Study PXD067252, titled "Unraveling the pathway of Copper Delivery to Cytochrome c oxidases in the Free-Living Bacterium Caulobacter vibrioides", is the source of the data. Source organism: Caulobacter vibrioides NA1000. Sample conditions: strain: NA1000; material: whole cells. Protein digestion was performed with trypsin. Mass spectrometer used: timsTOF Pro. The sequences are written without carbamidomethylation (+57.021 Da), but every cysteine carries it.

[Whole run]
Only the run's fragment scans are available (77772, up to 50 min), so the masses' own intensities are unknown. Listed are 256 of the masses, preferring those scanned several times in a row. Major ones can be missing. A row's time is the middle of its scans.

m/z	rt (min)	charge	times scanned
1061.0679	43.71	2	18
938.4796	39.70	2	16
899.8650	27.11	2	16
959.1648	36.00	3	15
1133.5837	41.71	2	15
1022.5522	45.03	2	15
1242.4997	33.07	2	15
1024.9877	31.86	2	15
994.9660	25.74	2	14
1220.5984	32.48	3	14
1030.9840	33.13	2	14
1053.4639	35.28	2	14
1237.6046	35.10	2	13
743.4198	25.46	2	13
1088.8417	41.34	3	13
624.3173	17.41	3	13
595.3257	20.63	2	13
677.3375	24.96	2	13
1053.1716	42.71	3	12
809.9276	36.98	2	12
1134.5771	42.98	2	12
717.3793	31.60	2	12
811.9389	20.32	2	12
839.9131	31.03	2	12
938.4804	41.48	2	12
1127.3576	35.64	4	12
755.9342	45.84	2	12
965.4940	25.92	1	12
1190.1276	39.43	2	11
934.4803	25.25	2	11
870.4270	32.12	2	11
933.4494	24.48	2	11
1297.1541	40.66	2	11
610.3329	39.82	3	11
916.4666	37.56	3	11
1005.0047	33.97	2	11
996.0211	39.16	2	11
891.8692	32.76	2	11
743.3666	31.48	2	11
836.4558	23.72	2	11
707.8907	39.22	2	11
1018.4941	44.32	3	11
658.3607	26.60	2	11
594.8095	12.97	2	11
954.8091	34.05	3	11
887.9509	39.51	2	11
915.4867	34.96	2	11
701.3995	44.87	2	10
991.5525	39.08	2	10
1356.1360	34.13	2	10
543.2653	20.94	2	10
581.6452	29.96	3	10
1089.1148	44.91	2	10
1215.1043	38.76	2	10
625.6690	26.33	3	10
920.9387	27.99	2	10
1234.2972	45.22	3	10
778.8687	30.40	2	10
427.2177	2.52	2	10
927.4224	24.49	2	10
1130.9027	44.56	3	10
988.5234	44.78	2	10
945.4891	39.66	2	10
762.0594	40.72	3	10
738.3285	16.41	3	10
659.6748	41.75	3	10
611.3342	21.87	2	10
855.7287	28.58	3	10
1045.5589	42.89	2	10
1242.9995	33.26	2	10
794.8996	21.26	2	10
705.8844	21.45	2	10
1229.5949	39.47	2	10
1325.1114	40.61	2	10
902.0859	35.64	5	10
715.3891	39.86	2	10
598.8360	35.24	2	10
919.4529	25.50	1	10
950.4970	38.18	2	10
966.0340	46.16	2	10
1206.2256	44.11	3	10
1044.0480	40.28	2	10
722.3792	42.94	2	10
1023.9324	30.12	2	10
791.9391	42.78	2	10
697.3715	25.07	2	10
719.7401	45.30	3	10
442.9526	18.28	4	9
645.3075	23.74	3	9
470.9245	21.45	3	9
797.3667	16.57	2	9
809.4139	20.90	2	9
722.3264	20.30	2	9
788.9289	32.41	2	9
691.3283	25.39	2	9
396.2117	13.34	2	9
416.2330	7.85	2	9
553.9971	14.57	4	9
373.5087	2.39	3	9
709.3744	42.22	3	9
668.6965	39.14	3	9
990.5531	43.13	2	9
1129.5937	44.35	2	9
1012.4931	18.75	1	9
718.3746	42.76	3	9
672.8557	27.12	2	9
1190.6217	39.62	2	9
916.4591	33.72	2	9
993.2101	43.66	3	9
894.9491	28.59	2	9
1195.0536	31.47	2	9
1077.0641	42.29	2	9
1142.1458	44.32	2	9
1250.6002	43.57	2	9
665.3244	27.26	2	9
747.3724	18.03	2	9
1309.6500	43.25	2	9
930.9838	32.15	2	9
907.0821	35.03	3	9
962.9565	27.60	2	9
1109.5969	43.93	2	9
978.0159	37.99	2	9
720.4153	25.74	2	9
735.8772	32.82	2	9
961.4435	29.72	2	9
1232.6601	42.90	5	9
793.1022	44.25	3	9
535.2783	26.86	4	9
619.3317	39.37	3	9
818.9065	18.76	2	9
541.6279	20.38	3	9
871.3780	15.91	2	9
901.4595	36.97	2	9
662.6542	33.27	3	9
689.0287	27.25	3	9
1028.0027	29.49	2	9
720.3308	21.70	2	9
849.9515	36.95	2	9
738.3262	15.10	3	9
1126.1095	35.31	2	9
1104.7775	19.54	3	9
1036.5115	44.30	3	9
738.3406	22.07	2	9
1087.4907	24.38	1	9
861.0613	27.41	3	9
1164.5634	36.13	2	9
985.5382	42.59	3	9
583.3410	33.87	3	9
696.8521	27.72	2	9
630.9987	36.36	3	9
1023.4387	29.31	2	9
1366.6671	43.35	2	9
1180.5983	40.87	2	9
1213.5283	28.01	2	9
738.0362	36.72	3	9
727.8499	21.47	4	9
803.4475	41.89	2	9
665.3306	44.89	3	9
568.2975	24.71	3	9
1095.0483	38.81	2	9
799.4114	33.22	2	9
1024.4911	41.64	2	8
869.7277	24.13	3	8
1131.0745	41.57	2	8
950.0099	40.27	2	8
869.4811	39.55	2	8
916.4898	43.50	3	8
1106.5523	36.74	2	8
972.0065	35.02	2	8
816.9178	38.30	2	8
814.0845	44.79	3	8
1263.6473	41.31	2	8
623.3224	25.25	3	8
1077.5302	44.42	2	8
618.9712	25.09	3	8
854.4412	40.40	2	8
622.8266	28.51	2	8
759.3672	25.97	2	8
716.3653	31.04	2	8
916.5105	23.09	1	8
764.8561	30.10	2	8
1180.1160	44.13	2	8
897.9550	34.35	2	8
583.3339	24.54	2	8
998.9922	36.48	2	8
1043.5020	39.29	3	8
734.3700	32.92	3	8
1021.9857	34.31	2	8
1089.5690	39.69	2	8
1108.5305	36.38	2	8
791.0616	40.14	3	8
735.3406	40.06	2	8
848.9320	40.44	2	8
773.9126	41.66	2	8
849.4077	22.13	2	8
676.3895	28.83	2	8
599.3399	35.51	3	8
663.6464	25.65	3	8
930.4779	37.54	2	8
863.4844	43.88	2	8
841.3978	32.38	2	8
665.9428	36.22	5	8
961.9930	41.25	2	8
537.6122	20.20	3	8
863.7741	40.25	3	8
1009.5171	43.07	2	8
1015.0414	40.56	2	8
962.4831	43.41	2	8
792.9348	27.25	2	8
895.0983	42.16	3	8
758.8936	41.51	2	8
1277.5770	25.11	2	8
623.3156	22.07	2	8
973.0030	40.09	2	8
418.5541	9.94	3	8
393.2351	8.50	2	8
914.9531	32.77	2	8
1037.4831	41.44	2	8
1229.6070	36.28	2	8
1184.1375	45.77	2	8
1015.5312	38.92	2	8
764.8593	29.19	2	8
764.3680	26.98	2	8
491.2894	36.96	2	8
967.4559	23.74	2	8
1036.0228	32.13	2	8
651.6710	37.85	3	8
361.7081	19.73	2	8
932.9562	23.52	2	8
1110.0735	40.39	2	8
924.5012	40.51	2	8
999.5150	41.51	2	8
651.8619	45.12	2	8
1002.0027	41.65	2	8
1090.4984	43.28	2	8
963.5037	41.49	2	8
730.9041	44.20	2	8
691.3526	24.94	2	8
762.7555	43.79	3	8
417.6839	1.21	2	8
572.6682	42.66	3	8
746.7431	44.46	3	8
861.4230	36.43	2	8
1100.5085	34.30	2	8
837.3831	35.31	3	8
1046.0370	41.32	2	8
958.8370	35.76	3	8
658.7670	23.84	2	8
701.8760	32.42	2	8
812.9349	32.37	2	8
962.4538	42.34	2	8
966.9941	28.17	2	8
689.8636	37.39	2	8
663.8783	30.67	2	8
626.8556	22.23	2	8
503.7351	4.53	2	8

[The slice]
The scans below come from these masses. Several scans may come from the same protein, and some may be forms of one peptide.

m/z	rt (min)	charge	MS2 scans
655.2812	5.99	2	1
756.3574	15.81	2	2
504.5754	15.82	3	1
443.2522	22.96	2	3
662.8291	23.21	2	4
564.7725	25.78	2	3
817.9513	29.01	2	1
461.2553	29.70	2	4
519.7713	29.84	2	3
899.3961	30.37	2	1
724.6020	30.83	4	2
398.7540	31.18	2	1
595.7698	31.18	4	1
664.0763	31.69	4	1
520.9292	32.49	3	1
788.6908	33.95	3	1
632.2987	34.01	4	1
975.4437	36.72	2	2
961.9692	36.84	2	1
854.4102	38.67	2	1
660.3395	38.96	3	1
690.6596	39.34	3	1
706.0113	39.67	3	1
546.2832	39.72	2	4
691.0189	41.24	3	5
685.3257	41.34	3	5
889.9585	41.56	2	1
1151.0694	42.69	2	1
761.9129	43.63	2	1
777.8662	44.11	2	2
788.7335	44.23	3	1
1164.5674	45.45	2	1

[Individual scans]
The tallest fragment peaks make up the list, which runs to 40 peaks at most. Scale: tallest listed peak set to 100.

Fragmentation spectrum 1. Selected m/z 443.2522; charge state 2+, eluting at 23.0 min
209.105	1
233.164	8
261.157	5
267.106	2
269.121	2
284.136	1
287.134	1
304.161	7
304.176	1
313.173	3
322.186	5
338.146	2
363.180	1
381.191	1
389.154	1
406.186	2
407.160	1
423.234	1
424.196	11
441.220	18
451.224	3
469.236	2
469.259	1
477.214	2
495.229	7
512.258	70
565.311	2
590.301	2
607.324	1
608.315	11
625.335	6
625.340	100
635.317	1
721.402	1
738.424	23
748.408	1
Candidate: FLLAHER [very strong]
Source protein: Acyl-CoA dehydrogenase (CCNA_01368, A0A0H3C7R5)
Fragment assignments: y5 = 625.34, y4 = 512.26, y6 = 738.42, y3 = 441.22, y3-NH3 = 424.20, y5-NH3 = 608.32, a2 = 233.16, y4-NH3 = 495.23, y2 = 304.16, internal LAH = 322.19, b2 = 261.16, y5++ = 313.17, internal HE = 267.11, internal AHE = 338.15, internal AH = 209.11, y5-H2O = 607.32, y6-NH3 = 721.40, y2-NH3 = 287.13

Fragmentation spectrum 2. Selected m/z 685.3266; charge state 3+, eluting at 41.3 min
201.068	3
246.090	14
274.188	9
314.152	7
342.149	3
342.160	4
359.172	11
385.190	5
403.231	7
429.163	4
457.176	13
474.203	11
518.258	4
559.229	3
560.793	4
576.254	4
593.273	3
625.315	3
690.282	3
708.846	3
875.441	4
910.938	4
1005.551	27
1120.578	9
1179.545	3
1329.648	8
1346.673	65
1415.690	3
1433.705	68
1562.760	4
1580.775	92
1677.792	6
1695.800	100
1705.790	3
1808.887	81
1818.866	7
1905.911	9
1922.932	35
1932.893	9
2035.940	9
Candidate: MNLDFSPEDLAFRDEVR [very strong]
Source protein: Acyl-CoA dehydrogenase (CCNA_01368, A0A0H3C7R5)
Fragment assignments: y14 = 1695.80, y13 = 1580.78, y15 = 1808.89, y12 = 1433.71, y11 = 1346.67, y16 = 1922.93, y8 = 1005.55, b2 = 246.09, b4-NH3 = 457.18, b3 = 359.17, b4 = 474.20, y9 = 1120.58, y16-NH3 = 1905.91, y2 = 274.19, y11-NH3 = 1329.65, y3 = 403.23, y14-H2O = 1677.79, y9++ = 560.79, y4 = 518.26, y7-NH3 = 875.44, internal SPED = 429.16, y13-H2O = 1562.76, y12-H2O = 1415.69, y10++ = 625.32, b3-NH3 = 342.15, y12-NH3++ = 708.85

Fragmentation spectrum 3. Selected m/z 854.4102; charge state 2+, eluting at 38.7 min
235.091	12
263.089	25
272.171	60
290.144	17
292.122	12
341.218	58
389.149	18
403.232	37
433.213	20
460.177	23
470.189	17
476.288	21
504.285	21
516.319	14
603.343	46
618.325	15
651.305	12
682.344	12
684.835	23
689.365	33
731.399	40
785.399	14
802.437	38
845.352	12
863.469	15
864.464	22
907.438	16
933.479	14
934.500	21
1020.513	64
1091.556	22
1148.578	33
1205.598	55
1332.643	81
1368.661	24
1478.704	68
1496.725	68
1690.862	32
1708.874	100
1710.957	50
Candidate: MMLPDQEIVTYDPR [strong]
Source protein: Lipopolysaccharide biosynthesis protein (CCNA_00667, A0A0H3C6B7)
Fragment assignments: y11 = 1332.64, y2 = 272.17, b2 = 263.09, y7 = 863.47, y5 = 651.31, b7 = 845.35, a2 = 235.09
Further peaks fit a co-eluting peptide: VLQYGGASMAQSILDR, 2+, precursor 854.94. Ions: y2 = 290.14, b3 = 341.22, y3 = 403.23, b4 = 504.29, y5 = 603.34, b6 = 618.33, b7 = 689.37, y7 = 802.44, b9 = 907.44, y8 = 933.48, y9 = 1020.51, y10 = 1091.56, y11 = 1148.58, y12 = 1205.60, y13 = 1368.66, y14 = 1496.73

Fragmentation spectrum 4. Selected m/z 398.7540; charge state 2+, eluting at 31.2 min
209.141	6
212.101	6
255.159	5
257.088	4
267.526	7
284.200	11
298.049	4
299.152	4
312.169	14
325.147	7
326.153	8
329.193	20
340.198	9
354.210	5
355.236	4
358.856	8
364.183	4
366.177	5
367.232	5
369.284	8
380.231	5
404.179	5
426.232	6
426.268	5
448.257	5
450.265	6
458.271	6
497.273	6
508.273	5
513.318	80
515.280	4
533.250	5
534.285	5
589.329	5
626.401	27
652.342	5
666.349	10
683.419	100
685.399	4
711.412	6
Candidate: IGLLAPGR [strong]
Source protein: 5-formyltetrahydrofolate cyclo-ligase (CCNA_03354, A0A0H3CBD3)
Fragment assignments: y7 = 683.42, y5 = 513.32, y6 = 626.40, y3 = 329.19, y3-NH3 = 312.17, b3 = 284.20, internal GLLA = 355.24

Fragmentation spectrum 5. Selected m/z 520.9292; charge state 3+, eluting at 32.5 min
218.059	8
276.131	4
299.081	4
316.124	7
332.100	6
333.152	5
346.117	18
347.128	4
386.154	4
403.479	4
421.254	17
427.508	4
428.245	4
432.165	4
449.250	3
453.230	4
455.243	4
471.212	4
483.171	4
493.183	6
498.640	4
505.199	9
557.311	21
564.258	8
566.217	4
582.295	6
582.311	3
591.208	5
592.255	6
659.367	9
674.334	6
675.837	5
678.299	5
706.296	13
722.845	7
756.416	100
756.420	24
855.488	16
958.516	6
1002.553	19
Candidate: VNCGQFVPTHFVR [very strong]
Source protein: Long-chain-fatty-acid--CoA ligase (CCNA_00993, A0A0H3C678)
Fragment assignments: y6 = 756.42, y8 = 1002.55, internal CGQ = 346.12, y3 = 421.25, y7 = 855.49, b6 = 706.30, y5 = 659.37, internal CG = 218.06, y12-NH3++ = 722.85, y11++ = 674.33, internal CGQF = 493.18, internal NCG = 332.10, a6 = 678.30, y7++ = 428.25

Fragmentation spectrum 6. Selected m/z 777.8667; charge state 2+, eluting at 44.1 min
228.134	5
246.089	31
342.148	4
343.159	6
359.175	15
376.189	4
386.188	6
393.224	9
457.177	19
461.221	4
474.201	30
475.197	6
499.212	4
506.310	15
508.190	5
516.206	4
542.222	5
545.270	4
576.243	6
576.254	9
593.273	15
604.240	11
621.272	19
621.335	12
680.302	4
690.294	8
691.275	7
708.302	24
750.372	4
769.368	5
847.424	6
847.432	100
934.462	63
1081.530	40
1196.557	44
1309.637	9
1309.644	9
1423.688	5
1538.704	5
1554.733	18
Compared with scan 2, this peptide measures about 499.24 Da lighter. The peaks in common include scan 2's b2, b3 and b4. Moved by the same mass: scan 2's y8 to 506.31 (y4 here), y9 to 621.34 (y5 here), y11 to 847.43 (y7 here), y12 to 934.46 (y8 here), y13 to 1081.53 (y9 here).
Candidate: MNLDFSPEDLAFR [very strong]
Source protein: Acyl-CoA dehydrogenase (CCNA_01368, A0A0H3C7R5)
Fragment assignments: y7 = 847.43, y8 = 934.46, y10 = 1196.56, y9 = 1081.53, b2 = 246.09, b4 = 474.20, b6 = 708.30, b4-NH3 = 457.18, b5 = 621.27, precursor = 1554.73, a5 = 593.27, y4 = 506.31, b3 = 359.18, y5 = 621.34, b5-NH3 = 604.24, y11 = 1309.64, y3 = 393.22, b6-H2O = 690.29, b6-NH3 = 691.28, internal NLD = 343.16, y12 = 1423.69, internal NL = 228.13, internal LDF = 376.19, a6 = 680.30, b3-NH3 = 342.15, y6 = 750.37

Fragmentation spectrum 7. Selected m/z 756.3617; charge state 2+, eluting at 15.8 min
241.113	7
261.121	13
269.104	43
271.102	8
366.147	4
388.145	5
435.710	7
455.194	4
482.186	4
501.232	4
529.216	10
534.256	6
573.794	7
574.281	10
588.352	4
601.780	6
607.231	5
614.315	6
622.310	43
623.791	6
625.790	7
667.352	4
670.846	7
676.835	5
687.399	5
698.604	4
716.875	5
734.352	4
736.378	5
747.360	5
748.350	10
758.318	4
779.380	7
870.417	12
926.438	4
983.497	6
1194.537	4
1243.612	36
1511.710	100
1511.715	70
Candidate: MHPYLHAQSQGDK [very strong]
Source protein: Long-chain-fatty-acid--CoA ligase (CCNA_00993, A0A0H3C678)
Fragment assignments: precursor = 1511.72, y11++ = 622.31, b2 = 269.10, y11 = 1243.61, y8 = 870.42, b4 = 529.22, a2 = 241.11, y8++ = 435.71, y10++ = 573.79, b6 = 779.38, b11++ = 625.79, y5 = 534.26, y9 = 983.50, internal SQGD = 388.15, precursor-H2O++ = 747.36, a4 = 501.23

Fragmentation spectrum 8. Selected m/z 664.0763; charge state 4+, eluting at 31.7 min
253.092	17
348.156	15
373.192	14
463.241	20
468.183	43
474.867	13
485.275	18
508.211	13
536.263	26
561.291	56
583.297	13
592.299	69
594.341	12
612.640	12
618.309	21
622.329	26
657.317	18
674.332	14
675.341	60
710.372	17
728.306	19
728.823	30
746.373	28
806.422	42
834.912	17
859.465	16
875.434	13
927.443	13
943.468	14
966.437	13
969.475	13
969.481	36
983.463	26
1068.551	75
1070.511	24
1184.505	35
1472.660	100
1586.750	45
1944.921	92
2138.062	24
Candidate: KIGADHSPYVICELSGNHNGSLER [very strong]
Source protein: NeuB-family N-acetylneuraminate synthase (CCNA_02961, A0A0H3CBW2)
Fragment assignments: y13 = 1472.66, y17 = 1944.92, b10 = 1068.55, y11++ = 592.30, y6 = 675.34, y5 = 561.29, b8 = 806.42, b9 = 969.48, y9 = 983.46, b6 = 622.33, y10 = 1070.51, y13-NH3++ = 728.31, b5 = 485.28, internal DH = 253.09, internal SPY = 348.16, internal VIC = 373.19, y11-H2O++ = 583.30, y9-NH3 = 966.44, a6 = 594.34

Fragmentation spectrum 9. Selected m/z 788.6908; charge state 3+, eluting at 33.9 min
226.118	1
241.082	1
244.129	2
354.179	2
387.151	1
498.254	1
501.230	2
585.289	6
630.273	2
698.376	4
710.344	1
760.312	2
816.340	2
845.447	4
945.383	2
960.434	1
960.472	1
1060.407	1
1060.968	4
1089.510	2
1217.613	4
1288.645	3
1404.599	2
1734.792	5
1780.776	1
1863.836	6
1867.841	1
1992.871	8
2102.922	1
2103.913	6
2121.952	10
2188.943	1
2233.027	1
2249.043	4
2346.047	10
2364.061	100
Candidate: DKQEEGEEMAKEDFLSWHR [very strong]
Source protein: Acyl-CoA dehydrogenase (CCNA_01368, A0A0H3C7R5)
Fragment assignments: precursor = 2364.06, y16 = 1992.87, y15 = 1863.84, y17-NH3 = 2103.91, y4 = 585.29, y14 = 1734.79, y17++ = 1060.97, y9 = 1217.61, y18 = 2249.04, y6 = 845.45, y5 = 698.38, y10 = 1288.65, b13++ = 760.31, b4 = 501.23, b5 = 630.27, y8 = 1089.51, b7 = 816.34, b8 = 945.38, b12 = 1404.60, b3-H2O = 354.18, b2 = 244.13, y7 = 960.47, y3 = 498.25, y17-H2O = 2102.92, y11++ = 710.34, b2-H2O = 226.12, internal QEE = 387.15

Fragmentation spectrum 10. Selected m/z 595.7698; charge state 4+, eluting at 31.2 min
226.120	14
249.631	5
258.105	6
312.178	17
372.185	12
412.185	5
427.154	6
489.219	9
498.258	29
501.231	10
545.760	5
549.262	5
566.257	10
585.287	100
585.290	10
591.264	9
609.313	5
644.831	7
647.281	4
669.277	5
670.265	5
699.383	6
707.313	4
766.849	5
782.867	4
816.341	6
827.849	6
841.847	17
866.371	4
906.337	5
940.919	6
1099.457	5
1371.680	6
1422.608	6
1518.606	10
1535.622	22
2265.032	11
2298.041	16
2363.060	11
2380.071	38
Compared with scan 9, this peptide measures about 16.00 Da heavier. The peaks in common include that scan's b4, b7, y3 and y4. Moved by the same mass: that scan's y18 to 2265.03.
Candidate: DKQEEGEEM[+15.9949]AKEDFLSWHR [very strong]
Source protein: Acyl-CoA dehydrogenase (CCNA_01368, A0A0H3C7R5)
Fragment assignments: precursor = 2380.07, y3 = 498.26, b13 = 1535.62, b14++ = 841.85, y2 = 312.18, b2-H2O = 226.12, b3 = 372.19, y18 = 2265.03, y4 = 585.29, b13-NH3 = 1518.61, b4 = 501.23, precursor-H2O++++ = 591.26, y10++ = 644.83, b7 = 816.34, y11-CH4SO = 1371.68, b6-H2O = 669.28, b10-CH4SO = 1099.46, y3++ = 249.63, y9++ = 609.31, b6-NH3 = 670.27, y12++ = 782.87

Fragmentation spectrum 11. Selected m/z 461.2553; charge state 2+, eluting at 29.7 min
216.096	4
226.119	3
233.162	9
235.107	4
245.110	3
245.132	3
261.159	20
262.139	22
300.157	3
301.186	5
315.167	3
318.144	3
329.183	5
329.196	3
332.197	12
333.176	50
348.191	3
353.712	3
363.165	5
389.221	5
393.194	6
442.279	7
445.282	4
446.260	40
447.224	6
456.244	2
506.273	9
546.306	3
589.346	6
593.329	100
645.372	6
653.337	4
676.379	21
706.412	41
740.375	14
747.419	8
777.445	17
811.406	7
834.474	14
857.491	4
Candidate: SGAIFIADK [very strong]
Source protein: ExbD-family protein (CCNA_00324, A0A0H3C4A4)
Fragment assignments: y5 = 593.33, y3 = 333.18, y6 = 706.41, y4 = 446.26, y2 = 262.14, internal IF = 261.16, y7 = 777.45, y8 = 834.47, internal AIF = 332.20, internal IF-CO = 233.16, internal FIAD = 447.22, b6 = 589.35, b4 = 329.18, y7++ = 389.22, a4 = 301.19, b3 = 216.10, internal AIFI = 445.28, y6++ = 353.71, internal IAD = 300.16, y2-NH3 = 245.11, y3-H2O = 315.17

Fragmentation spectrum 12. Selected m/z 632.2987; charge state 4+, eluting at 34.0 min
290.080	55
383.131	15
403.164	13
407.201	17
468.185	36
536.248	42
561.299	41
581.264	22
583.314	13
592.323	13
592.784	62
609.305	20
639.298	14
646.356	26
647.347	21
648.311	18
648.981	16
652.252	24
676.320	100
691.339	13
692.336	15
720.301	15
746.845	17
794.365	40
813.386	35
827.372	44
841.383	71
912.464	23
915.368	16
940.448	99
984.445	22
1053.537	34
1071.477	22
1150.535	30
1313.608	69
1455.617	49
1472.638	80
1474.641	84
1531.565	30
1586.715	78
Candidate: IGADHSPYVICELSGNHN[+0.9840]GSLER [very strong]
Source protein: NeuB-family N-acetylneuraminate synthase (CCNA_02961, A0A0H3CBW2)
Fragment assignments: y6 = 676.32, b9 = 940.45, y14 = 1586.72, b8 = 841.38, y12 = 1313.61, y11++ = 592.78, internal CE = 290.08, y13-H2O = 1455.62, y10++ = 536.25, y5 = 561.30, y7 = 813.39, b10 = 1053.54, y9 = 984.45, b6 = 581.26, y10 = 1071.48, y12-H2O++ = 648.31, y7++ = 407.20, internal ICE = 403.16

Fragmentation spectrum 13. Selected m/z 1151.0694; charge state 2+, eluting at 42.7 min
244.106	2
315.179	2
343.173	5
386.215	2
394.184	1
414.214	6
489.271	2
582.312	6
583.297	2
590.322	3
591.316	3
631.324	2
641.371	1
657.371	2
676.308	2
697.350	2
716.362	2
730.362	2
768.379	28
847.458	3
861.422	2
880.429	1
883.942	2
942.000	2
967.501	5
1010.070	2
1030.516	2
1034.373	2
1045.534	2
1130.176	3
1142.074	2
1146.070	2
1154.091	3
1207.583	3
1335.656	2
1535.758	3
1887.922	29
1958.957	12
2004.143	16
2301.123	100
Candidate: GWVAPAWPTQYGGPGWTSVQR [strong]
Source protein: Acyl-CoA dehydrogenase (CCNA_01368, A0A0H3C7R5)
Fragment assignments: precursor = 2301.12, y17 = 1887.92, b7 = 768.38, y18 = 1958.96, b6 = 582.31, b4 = 414.21, b3 = 343.17, y11 = 1207.58, y5 = 590.32, b2 = 244.11, y12 = 1335.66, a4 = 386.22, a3 = 315.18, y4 = 489.27, precursor-H2O++ = 1142.07

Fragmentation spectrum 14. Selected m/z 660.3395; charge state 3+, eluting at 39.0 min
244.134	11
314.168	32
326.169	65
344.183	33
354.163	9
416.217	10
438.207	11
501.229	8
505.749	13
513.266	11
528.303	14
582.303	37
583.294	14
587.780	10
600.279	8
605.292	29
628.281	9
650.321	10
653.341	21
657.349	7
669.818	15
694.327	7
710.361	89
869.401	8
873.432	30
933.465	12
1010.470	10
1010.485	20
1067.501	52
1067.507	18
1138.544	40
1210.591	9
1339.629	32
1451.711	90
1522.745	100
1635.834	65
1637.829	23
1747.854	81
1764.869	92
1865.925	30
Candidate: LTELALEAAGHYGAPYFR [very strong]
Source protein: Acyl-CoA dehydrogenase (CCNA_01368, A0A0H3C7R5)
Fragment assignments: y14 = 1522.75, y16 = 1764.87, y13 = 1451.71, y6 = 710.36, y16-NH3 = 1747.85, b3-H2O = 326.17, y15 = 1635.83, y10 = 1138.54, y4 = 582.30, b3 = 344.18, y7 = 873.43, y17 = 1865.93, y11++ = 605.29, y5 = 653.34, y8 = 1010.49, y9 = 1067.51, y12++ = 669.82, b5 = 528.30, y8++ = 505.75, y17++ = 933.47

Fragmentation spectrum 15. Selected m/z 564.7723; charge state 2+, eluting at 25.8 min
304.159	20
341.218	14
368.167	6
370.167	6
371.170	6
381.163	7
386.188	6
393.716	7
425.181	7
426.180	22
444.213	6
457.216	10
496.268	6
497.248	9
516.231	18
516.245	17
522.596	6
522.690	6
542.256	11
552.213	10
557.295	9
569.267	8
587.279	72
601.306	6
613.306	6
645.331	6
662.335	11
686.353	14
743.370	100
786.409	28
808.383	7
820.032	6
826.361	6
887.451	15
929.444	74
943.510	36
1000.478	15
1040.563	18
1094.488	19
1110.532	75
Candidate: QAWGVAPDER [very strong]
Source protein: Glycosyltransferase (CCNA_01104, A0A0H3C8N1)
Fragment assignments: y7 = 743.37, y8 = 929.44, y5 = 587.28, b4-NH3 = 426.18, y2 = 304.16, y4 = 516.25, y9 = 1000.48, y6 = 686.35, y5-H2O = 569.27, b3-H2O = 368.17, b3 = 386.19, b6 = 613.31

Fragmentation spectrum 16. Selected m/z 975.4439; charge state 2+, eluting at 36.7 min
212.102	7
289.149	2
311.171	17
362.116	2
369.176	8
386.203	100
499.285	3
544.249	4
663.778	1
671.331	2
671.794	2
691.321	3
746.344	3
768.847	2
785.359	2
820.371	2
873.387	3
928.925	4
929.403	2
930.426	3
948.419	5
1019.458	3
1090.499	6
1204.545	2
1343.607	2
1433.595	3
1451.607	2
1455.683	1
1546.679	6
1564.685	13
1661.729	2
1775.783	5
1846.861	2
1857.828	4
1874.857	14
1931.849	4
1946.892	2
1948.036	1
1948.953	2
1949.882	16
Candidate: SFHTAFEQAANCSIPNVG [very strong]
Source protein: Uncharacterized protein (CCNA_01533, A0A0H3C7L3)
Fragment assignments: y4 = 386.20, internal PNV = 311.17, precursor = 1949.88, b17 = 1874.86, b14 = 1564.69, y4-NH3 = 369.18, internal PN = 212.10, b14-H2O = 1546.68, b10 = 1090.50, b16 = 1775.78, b8 = 948.42, b17-H2O++ = 928.93, b5 = 544.25, b17-NH3 = 1857.83, b13-H2O = 1433.60, b9 = 1019.46, b8-H2O = 930.43, b6 = 691.32, y5 = 499.29, y7 = 746.34, a17 = 1846.86, b15 = 1661.73, b11 = 1204.55, b7 = 820.37, b13 = 1451.61, internal NCS = 362.12, b17-NH3++ = 929.40, y3 = 289.15

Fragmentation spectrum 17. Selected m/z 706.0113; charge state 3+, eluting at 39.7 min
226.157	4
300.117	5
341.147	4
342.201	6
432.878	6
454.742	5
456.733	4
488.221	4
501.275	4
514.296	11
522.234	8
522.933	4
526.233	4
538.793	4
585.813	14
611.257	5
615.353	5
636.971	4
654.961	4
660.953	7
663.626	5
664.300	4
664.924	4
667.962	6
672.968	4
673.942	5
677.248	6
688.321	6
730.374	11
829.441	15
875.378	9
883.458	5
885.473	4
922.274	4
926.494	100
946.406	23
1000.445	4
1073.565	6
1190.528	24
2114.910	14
Candidate: KAMAGWDDAPFPVDTPELR [strong]
Source protein: Lipopolysaccharide biosynthesis protein (CCNA_00667, A0A0H3C6B7)
Fragment assignments: y8 = 926.49, b11 = 1190.53, b9 = 946.41, y7 = 829.44, y10++ = 585.81, y6 = 730.37, y4 = 514.30, b8 = 875.38, b10++ = 522.23, y9 = 1073.57, y5 = 615.35, y8-H2O++ = 454.74

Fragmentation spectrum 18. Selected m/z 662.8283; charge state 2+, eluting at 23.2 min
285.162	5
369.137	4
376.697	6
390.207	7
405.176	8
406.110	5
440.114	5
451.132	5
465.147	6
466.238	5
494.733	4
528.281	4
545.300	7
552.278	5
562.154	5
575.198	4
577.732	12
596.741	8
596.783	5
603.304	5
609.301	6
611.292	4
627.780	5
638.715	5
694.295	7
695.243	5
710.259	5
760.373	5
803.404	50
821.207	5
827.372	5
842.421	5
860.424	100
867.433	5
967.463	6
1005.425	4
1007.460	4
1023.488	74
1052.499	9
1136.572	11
Candidate: TSIYGGSNEIQR [strong]
Source protein: Acyl-CoA dehydrogenase (CCNA_01368, A0A0H3C7R5)
Fragment assignments: y8 = 860.42, y9 = 1023.49, y7 = 803.40, y10 = 1136.57, y4 = 545.30, y8-H2O = 842.42, y11-H2O++ = 603.30, y4-NH3 = 528.28

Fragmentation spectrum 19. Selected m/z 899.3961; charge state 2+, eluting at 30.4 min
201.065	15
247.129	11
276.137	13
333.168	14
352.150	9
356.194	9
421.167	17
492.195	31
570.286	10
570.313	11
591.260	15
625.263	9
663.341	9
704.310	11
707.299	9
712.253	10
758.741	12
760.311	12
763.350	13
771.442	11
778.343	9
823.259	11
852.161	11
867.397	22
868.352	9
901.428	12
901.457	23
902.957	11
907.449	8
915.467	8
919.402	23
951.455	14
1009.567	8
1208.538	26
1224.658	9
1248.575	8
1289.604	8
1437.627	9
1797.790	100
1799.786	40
Candidate: CLAM[+15.9949]VDAAADTGCDAIK [weak]
Source protein: NeuB-family N-acetylneuraminate synthase (CCNA_02961, A0A0H3CBW2), if the peptide is right
Fragment assignments: precursor = 1797.79, b4 = 492.20, b9 = 919.40, precursor-CH4SO++ = 867.40, b5 = 591.26

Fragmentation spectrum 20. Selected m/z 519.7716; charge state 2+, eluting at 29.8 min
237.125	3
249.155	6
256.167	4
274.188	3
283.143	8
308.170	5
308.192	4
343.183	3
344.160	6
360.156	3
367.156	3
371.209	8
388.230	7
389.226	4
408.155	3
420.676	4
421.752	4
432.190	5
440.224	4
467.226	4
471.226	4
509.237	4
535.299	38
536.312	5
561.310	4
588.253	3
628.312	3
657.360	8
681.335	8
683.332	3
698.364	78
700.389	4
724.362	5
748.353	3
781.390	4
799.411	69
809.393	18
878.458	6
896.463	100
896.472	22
Candidate: AAPTYFNVR [very strong]
Source protein: Acyl-CoA dehydrogenase (CCNA_01368, A0A0H3C7R5)
Fragment assignments: y7 = 896.46, y5 = 698.36, y6 = 799.41, y4 = 535.30, y5-NH3 = 681.34, y3 = 388.23, y7-H2O = 878.46, internal PTYF = 509.24, y7-NH3++ = 440.22, y2 = 274.19

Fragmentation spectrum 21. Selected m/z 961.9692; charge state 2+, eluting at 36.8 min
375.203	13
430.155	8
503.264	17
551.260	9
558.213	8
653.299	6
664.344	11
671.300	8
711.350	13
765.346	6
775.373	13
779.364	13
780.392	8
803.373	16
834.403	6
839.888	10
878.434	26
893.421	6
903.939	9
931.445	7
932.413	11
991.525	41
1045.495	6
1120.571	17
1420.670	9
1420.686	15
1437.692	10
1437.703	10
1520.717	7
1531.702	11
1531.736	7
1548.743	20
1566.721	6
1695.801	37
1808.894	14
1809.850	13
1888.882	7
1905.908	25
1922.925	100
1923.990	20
Relative to scan 2, the neutral mass is about 131.03 Da lighter. Shared peaks include that scan's y9, y14 and y15.
Candidate: NLDFSPEDLAFRDEVR [strong]
Source protein: Acyl-CoA dehydrogenase (CCNA_01368, A0A0H3C7R5)
Fragment assignments: precursor = 1922.93, y14 = 1695.80, y9 = 1120.57, y15 = 1808.89, y14-NH3++ = 839.89, b13 = 1520.72

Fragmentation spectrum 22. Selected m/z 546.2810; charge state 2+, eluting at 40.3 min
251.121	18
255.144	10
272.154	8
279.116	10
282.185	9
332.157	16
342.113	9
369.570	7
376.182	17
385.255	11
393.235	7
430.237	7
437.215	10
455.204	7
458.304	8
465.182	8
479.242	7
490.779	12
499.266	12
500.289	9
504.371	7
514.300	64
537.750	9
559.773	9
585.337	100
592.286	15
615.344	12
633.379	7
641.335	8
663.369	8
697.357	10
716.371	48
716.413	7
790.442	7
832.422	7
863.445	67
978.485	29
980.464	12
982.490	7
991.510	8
Candidate: IDFMAELPR [very strong]
Source protein: Long-chain-fatty-acid--CoA ligase (CCNA_00993, A0A0H3C678)
Fragment assignments: y5 = 585.34, y7 = 863.45, y4 = 514.30, y6 = 716.37, y8 = 978.49, internal FM-CO = 251.12, b3 = 376.18, y3 = 385.26, y2-NH3 = 255.14, internal FM = 279.12, internal DFMA = 465.18

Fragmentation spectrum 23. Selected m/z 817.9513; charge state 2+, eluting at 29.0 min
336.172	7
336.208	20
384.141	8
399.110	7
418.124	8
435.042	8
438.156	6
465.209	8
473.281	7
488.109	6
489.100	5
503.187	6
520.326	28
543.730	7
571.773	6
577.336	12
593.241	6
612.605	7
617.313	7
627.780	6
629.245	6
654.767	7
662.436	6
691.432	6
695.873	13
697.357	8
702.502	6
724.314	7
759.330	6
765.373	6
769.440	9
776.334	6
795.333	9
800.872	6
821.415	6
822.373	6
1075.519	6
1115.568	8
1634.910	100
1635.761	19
Candidate: VVHAIGLSNSGGASIPR [weak]
Source protein: Membrane spanning protein (CCNA_00312, A0A0H3C508), if the peptide is right
Fragment assignments: b5 = 520.33, b3 = 336.21, b6 = 577.34, y12 = 1115.57, b14-NH3++ = 617.31

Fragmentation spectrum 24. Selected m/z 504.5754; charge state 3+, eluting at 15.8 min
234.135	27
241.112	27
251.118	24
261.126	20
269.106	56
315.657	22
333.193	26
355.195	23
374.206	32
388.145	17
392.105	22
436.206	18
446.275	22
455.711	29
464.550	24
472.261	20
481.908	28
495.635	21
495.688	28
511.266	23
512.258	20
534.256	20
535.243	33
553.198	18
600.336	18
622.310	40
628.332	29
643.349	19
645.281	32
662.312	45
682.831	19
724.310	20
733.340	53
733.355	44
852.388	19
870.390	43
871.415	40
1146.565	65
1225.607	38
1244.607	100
The same neutral mass as scan 7, at another charge and at about the same time. Shared peaks include that scan's b2, y5 and y11++.
Candidate: MHPYLHAQSQGDK [very strong]
Source protein: Long-chain-fatty-acid--CoA ligase (CCNA_00993, A0A0H3C678)
Fragment assignments: y10 = 1146.57, b2 = 269.11, y7 = 733.34, y6 = 662.31, y8 = 870.39, y11++ = 622.31, y11-H2O = 1225.61, internal PYL = 374.21, y6-NH3 = 645.28, a2 = 241.11, internal HPYL = 511.27, y5 = 534.26, y8-H2O = 852.39, internal SQGD = 388.15

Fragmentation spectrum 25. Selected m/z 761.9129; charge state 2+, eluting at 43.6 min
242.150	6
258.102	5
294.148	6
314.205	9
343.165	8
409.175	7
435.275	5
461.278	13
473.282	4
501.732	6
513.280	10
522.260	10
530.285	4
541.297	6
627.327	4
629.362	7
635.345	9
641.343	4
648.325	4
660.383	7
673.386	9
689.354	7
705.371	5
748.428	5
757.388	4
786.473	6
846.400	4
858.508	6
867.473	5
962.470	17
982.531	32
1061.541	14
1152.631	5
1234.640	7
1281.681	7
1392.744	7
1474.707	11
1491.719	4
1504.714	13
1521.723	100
Candidate: IQEGISFLLIDM[+15.9949]K [very strong]
Source protein: Acyl-CoA dehydrogenase (CCNA_01368, A0A0H3C7R5)
Fragment assignments: y8 = 982.53, internal ISFL = 461.28, y4 = 522.26, y5 = 635.35, y11 = 1281.68, y3 = 409.18, b5 = 541.30, y2 = 294.15, b2 = 242.15, y12++ = 705.37, y10 = 1152.63, y6 = 748.43, b7-H2O = 757.39, y11++ = 641.34

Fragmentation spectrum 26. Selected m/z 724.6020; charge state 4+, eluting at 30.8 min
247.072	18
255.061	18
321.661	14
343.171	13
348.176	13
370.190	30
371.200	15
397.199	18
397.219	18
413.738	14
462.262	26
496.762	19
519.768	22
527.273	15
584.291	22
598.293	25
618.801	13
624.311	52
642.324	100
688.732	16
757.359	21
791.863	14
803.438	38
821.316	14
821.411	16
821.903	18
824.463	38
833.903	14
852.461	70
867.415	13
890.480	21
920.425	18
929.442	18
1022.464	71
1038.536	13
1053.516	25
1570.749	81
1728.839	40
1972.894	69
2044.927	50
Candidate: EGRPTTPIADESAGTDMLYSSGTTGRPK [strong]
Source protein: Long-chain-fatty-acid--CoA ligase (CCNA_00993, A0A0H3C678)
Fragment assignments: b6 = 642.32, y15 = 1570.75, y20++ = 1022.46, b8 = 852.46, y19 = 1972.89, b6-H2O = 624.31, y17 = 1728.84, y8 = 803.44, a8 = 824.46, b7++ = 370.19, y10 = 1053.52, b11++ = 584.29, b10++ = 519.77, y14++ = 757.36, y9 = 890.48, y18++ = 929.44, y18-H2O++ = 920.43, y16++ = 821.41, y10++ = 527.27, b6++ = 321.66, b12-H2O++ = 618.80, b10 = 1038.54, b3 = 343.17

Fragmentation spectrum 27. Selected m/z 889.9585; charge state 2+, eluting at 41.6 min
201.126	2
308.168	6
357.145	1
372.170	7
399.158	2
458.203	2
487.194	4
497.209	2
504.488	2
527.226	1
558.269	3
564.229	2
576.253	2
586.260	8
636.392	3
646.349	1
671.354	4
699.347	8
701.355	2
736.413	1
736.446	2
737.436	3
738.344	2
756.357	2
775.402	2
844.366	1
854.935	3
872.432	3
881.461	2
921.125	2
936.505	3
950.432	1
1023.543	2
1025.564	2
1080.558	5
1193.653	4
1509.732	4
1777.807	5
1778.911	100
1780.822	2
Candidate: AHYDVLGSEATSLLFR [strong]
Source protein: NeuB-family N-acetylneuraminate synthase (CCNA_02961, A0A0H3CBW2)
Fragment assignments: precursor = 1778.91, b5 = 586.26, b6 = 699.35, b3 = 372.17, y10 = 1080.56, y11 = 1193.65, a6 = 671.35, b4 = 487.19, y8 = 936.51, a5 = 558.27, y9 = 1023.54, precursor-NH3++ = 881.46, b7-H2O = 738.34, b7 = 756.36, y6 = 736.45

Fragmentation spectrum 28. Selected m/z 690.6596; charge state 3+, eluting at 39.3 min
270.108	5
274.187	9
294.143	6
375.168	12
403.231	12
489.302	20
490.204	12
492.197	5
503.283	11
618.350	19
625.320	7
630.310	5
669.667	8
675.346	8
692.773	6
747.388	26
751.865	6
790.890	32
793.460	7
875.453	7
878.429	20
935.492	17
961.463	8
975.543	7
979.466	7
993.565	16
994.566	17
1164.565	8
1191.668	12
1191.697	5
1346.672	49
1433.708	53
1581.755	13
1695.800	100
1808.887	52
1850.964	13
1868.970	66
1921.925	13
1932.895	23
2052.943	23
Against scan 2, this peptide measures about 16.00 Da heavier. Recurring here: that scan's y2, y3, y10++, y11, y12, y14 and y15. Shifted by that mass: that scan's b3 to 375.17, b4 to 490.20.
Candidate: M[+15.9949]NLDFSPEDLAFRDEVR [very strong]
Source protein: Acyl-CoA dehydrogenase (CCNA_01368, A0A0H3C7R5)
Fragment assignments: y14 = 1695.80, y12 = 1433.71, y15 = 1808.89, y11 = 1346.67, y13++ = 790.89, b3 = 375.17, b4 = 490.20, y3 = 403.23, y8++ = 503.28, y2 = 274.19, y10++ = 625.32

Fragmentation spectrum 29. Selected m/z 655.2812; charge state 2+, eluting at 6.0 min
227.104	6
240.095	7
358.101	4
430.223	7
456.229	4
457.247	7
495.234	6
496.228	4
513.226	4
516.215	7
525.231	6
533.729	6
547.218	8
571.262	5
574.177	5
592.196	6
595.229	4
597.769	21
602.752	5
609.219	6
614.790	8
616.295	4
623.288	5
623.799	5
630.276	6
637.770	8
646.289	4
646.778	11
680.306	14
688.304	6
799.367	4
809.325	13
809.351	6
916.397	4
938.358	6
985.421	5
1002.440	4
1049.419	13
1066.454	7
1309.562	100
Against scan 9, the neutral mass is about 1054.50 Da lighter. The peaks in common include that scan's b5. Moved by the same mass, divided by the ion's charge: that scan's y14 to 680.31 (y6 here), y15 to 809.33 (y7 here), y17++ to 533.73 (y9++ here).
Candidate: DKQEEGEEM[+15.9949]AK [strong]
Source protein: Acyl-CoA dehydrogenase (CCNA_01368, A0A0H3C7R5)
Fragment assignments: precursor = 1309.56, y10++ = 597.77, y6 = 680.31, y9-NH3 = 1049.42, y7 = 809.33, precursor-NH3++ = 646.78, y9 = 1066.45, b5 = 630.28, b2-NH3 = 227.10, y9++ = 533.73, y5 = 623.29, precursor-H2O++ = 646.29, y9-CH4SO = 1002.44

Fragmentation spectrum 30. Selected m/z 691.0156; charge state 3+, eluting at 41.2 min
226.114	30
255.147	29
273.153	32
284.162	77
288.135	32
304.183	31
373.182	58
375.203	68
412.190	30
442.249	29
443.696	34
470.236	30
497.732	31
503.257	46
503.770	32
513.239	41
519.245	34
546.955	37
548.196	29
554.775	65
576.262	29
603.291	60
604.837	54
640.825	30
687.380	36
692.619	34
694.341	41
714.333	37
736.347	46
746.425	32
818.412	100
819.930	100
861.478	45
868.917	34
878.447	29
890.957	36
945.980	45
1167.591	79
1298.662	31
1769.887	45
Candidate: QLAIETPQADWMIAEQAR [weak]
Source protein: 5-formyltetrahydrofolate cyclo-ligase (CCNA_03354, A0A0H3CBD3), if the peptide is right
Fragment assignments: y7 = 818.41, y4 = 503.26, y6 = 687.38

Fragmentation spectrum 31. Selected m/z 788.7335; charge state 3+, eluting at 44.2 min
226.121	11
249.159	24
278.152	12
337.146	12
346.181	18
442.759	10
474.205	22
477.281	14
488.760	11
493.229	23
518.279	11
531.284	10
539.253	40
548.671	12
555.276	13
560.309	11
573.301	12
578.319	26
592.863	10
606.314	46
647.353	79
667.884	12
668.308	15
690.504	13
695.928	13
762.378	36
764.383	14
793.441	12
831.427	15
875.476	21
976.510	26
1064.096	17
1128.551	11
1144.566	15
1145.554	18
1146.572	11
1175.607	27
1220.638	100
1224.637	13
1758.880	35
Candidate: LYSIEPQANQPFTIDPVEFR [strong]
Source protein: Lipopolysaccharide biosynthesis protein (CCNA_00667, A0A0H3C6B7)
Fragment assignments: y10 = 1220.64, y5 = 647.35, b5 = 606.31, y6 = 762.38, y15 = 1758.88, a5 = 578.32, y8 = 976.51, a2 = 249.16, internal YSIE = 493.23, y7 = 875.48, b3-H2O = 346.18, b7 = 831.43, b10 = 1144.57, y3++ = 226.12, y8++ = 488.76

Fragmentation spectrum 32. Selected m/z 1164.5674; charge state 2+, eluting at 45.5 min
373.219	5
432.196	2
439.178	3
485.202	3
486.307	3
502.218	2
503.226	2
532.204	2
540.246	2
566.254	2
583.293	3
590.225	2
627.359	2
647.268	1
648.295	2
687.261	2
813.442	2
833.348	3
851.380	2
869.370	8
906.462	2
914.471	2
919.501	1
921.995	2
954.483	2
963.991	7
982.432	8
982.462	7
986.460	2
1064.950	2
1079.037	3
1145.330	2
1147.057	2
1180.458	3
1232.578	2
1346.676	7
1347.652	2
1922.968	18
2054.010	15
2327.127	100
Candidate: SSTPEYGFLPTTEPMGFLPTR [strong]
Source protein: Amidase family protein (CCNA_01384, A0A0H3C7T1)
Fragment assignments: b8 = 869.37, y12 = 1346.68, b9 = 982.46, y3 = 373.22, y4 = 486.31, y11-NH3 = 1232.58, b5 = 502.22, b6-H2O = 647.27

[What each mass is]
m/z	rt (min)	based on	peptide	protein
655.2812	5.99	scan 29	DKQEEGEEM[+15.9949]AK	Acyl-CoA dehydrogenase (A0A0H3C7R5)
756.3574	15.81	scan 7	MHPYLHAQSQGDK	Long-chain-fatty-acid--CoA ligase (A0A0H3C678)
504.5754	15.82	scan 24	MHPYLHAQSQGDK	Long-chain-fatty-acid--CoA ligase (A0A0H3C678)
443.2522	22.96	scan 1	FLLAHER	Acyl-CoA dehydrogenase (A0A0H3C7R5)
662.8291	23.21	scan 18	TSIYGGSNEIQR	Acyl-CoA dehydrogenase (A0A0H3C7R5)
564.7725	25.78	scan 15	QAWGVAPDER	Glycosyltransferase (A0A0H3C8N1)
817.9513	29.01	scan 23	VVHAIGLSNSGGASIPR (uncertain)	Membrane spanning protein (A0A0H3C508), if the peptide is right
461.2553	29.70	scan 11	SGAIFIADK	ExbD-family protein (A0A0H3C4A4)
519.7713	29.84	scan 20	AAPTYFNVR	Acyl-CoA dehydrogenase (A0A0H3C7R5)
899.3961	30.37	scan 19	CLAM[+15.9949]VDAAADTGCDAIK (uncertain)	NeuB-family N-acetylneuraminate synthase (A0A0H3CBW2), if the peptide is right
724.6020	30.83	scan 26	EGRPTTPIADESAGTDMLYSSGTTGRPK	Long-chain-fatty-acid--CoA ligase (A0A0H3C678)
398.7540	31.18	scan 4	IGLLAPGR	5-formyltetrahydrofolate cyclo-ligase (A0A0H3CBD3)
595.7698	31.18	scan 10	DKQEEGEEM[+15.9949]AKEDFLSWHR	Acyl-CoA dehydrogenase (A0A0H3C7R5)
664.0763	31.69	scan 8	KIGADHSPYVICELSGNHNGSLER	NeuB-family N-acetylneuraminate synthase (A0A0H3CBW2)
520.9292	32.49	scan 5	VNCGQFVPTHFVR	Long-chain-fatty-acid--CoA ligase (A0A0H3C678)
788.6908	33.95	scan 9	DKQEEGEEMAKEDFLSWHR	Acyl-CoA dehydrogenase (A0A0H3C7R5)
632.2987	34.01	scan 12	IGADHSPYVICELSGNHN[+0.9840]GSLER	NeuB-family N-acetylneuraminate synthase (A0A0H3CBW2)
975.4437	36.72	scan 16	SFHTAFEQAANCSIPNVG	Uncharacterized protein (A0A0H3C7L3)
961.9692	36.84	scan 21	NLDFSPEDLAFRDEVR	Acyl-CoA dehydrogenase (A0A0H3C7R5)
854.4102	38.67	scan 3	MMLPDQEIVTYDPR	Lipopolysaccharide biosynthesis protein (A0A0H3C6B7)
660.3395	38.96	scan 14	LTELALEAAGHYGAPYFR	Acyl-CoA dehydrogenase (A0A0H3C7R5)
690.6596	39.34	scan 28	M[+15.9949]NLDFSPEDLAFRDEVR	Acyl-CoA dehydrogenase (A0A0H3C7R5)
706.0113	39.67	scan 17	KAMAGWDDAPFPVDTPELR	Lipopolysaccharide biosynthesis protein (A0A0H3C6B7)
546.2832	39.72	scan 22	IDFMAELPR	Long-chain-fatty-acid--CoA ligase (A0A0H3C678)
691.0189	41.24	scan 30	QLAIETPQADWMIAEQAR (uncertain)	5-formyltetrahydrofolate cyclo-ligase (A0A0H3CBD3), if the peptide is right
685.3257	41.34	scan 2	MNLDFSPEDLAFRDEVR	Acyl-CoA dehydrogenase (A0A0H3C7R5)
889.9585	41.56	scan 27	AHYDVLGSEATSLLFR	NeuB-family N-acetylneuraminate synthase (A0A0H3CBW2)
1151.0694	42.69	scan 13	GWVAPAWPTQYGGPGWTSVQR	Acyl-CoA dehydrogenase (A0A0H3C7R5)
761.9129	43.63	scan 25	IQEGISFLLIDM[+15.9949]K	Acyl-CoA dehydrogenase (A0A0H3C7R5)
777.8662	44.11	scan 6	MNLDFSPEDLAFR	Acyl-CoA dehydrogenase (A0A0H3C7R5)
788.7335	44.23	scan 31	LYSIEPQANQPFTIDPVEFR	Lipopolysaccharide biosynthesis protein (A0A0H3C6B7)
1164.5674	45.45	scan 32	SSTPEYGFLPTTEPMGFLPTR	Amidase family protein (A0A0H3C7T1)

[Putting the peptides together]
- Scans 1, 2, 6, 9, 10, 13, 14, 18, 20, 21, 25, 28 and 29: 11 peptides of Acyl-CoA dehydrogenase (CCNA_01368, A0A0H3C7R5). These scans cover residues 1-17, 30-48, 54-74, 186-198, 244-250, 336-353, 373-381 and 383-394 of its 404 residues.
- Scans 3, 17 and 31: 3 peptides of Lipopolysaccharide biosynthesis protein (CCNA_00667, A0A0H3C6B7). These scans cover residues 177-190, 342-361 and 375-393 of its 394 residues.
- Scans 5, 7, 22, 24 and 26: 4 peptides of Long-chain-fatty-acid--CoA ligase (CCNA_00993, A0A0H3C678). These scans cover residues 1-13, 140-167, 245-257 and 480-488 of its 512 residues.
- Scans 8, 12 and 27: 3 peptides of NeuB-family N-acetylneuraminate synthase (CCNA_02961, A0A0H3CBW2). These scans cover residues 18-41 and 283-298 of its 356 residues. Scan 19 may belong here too.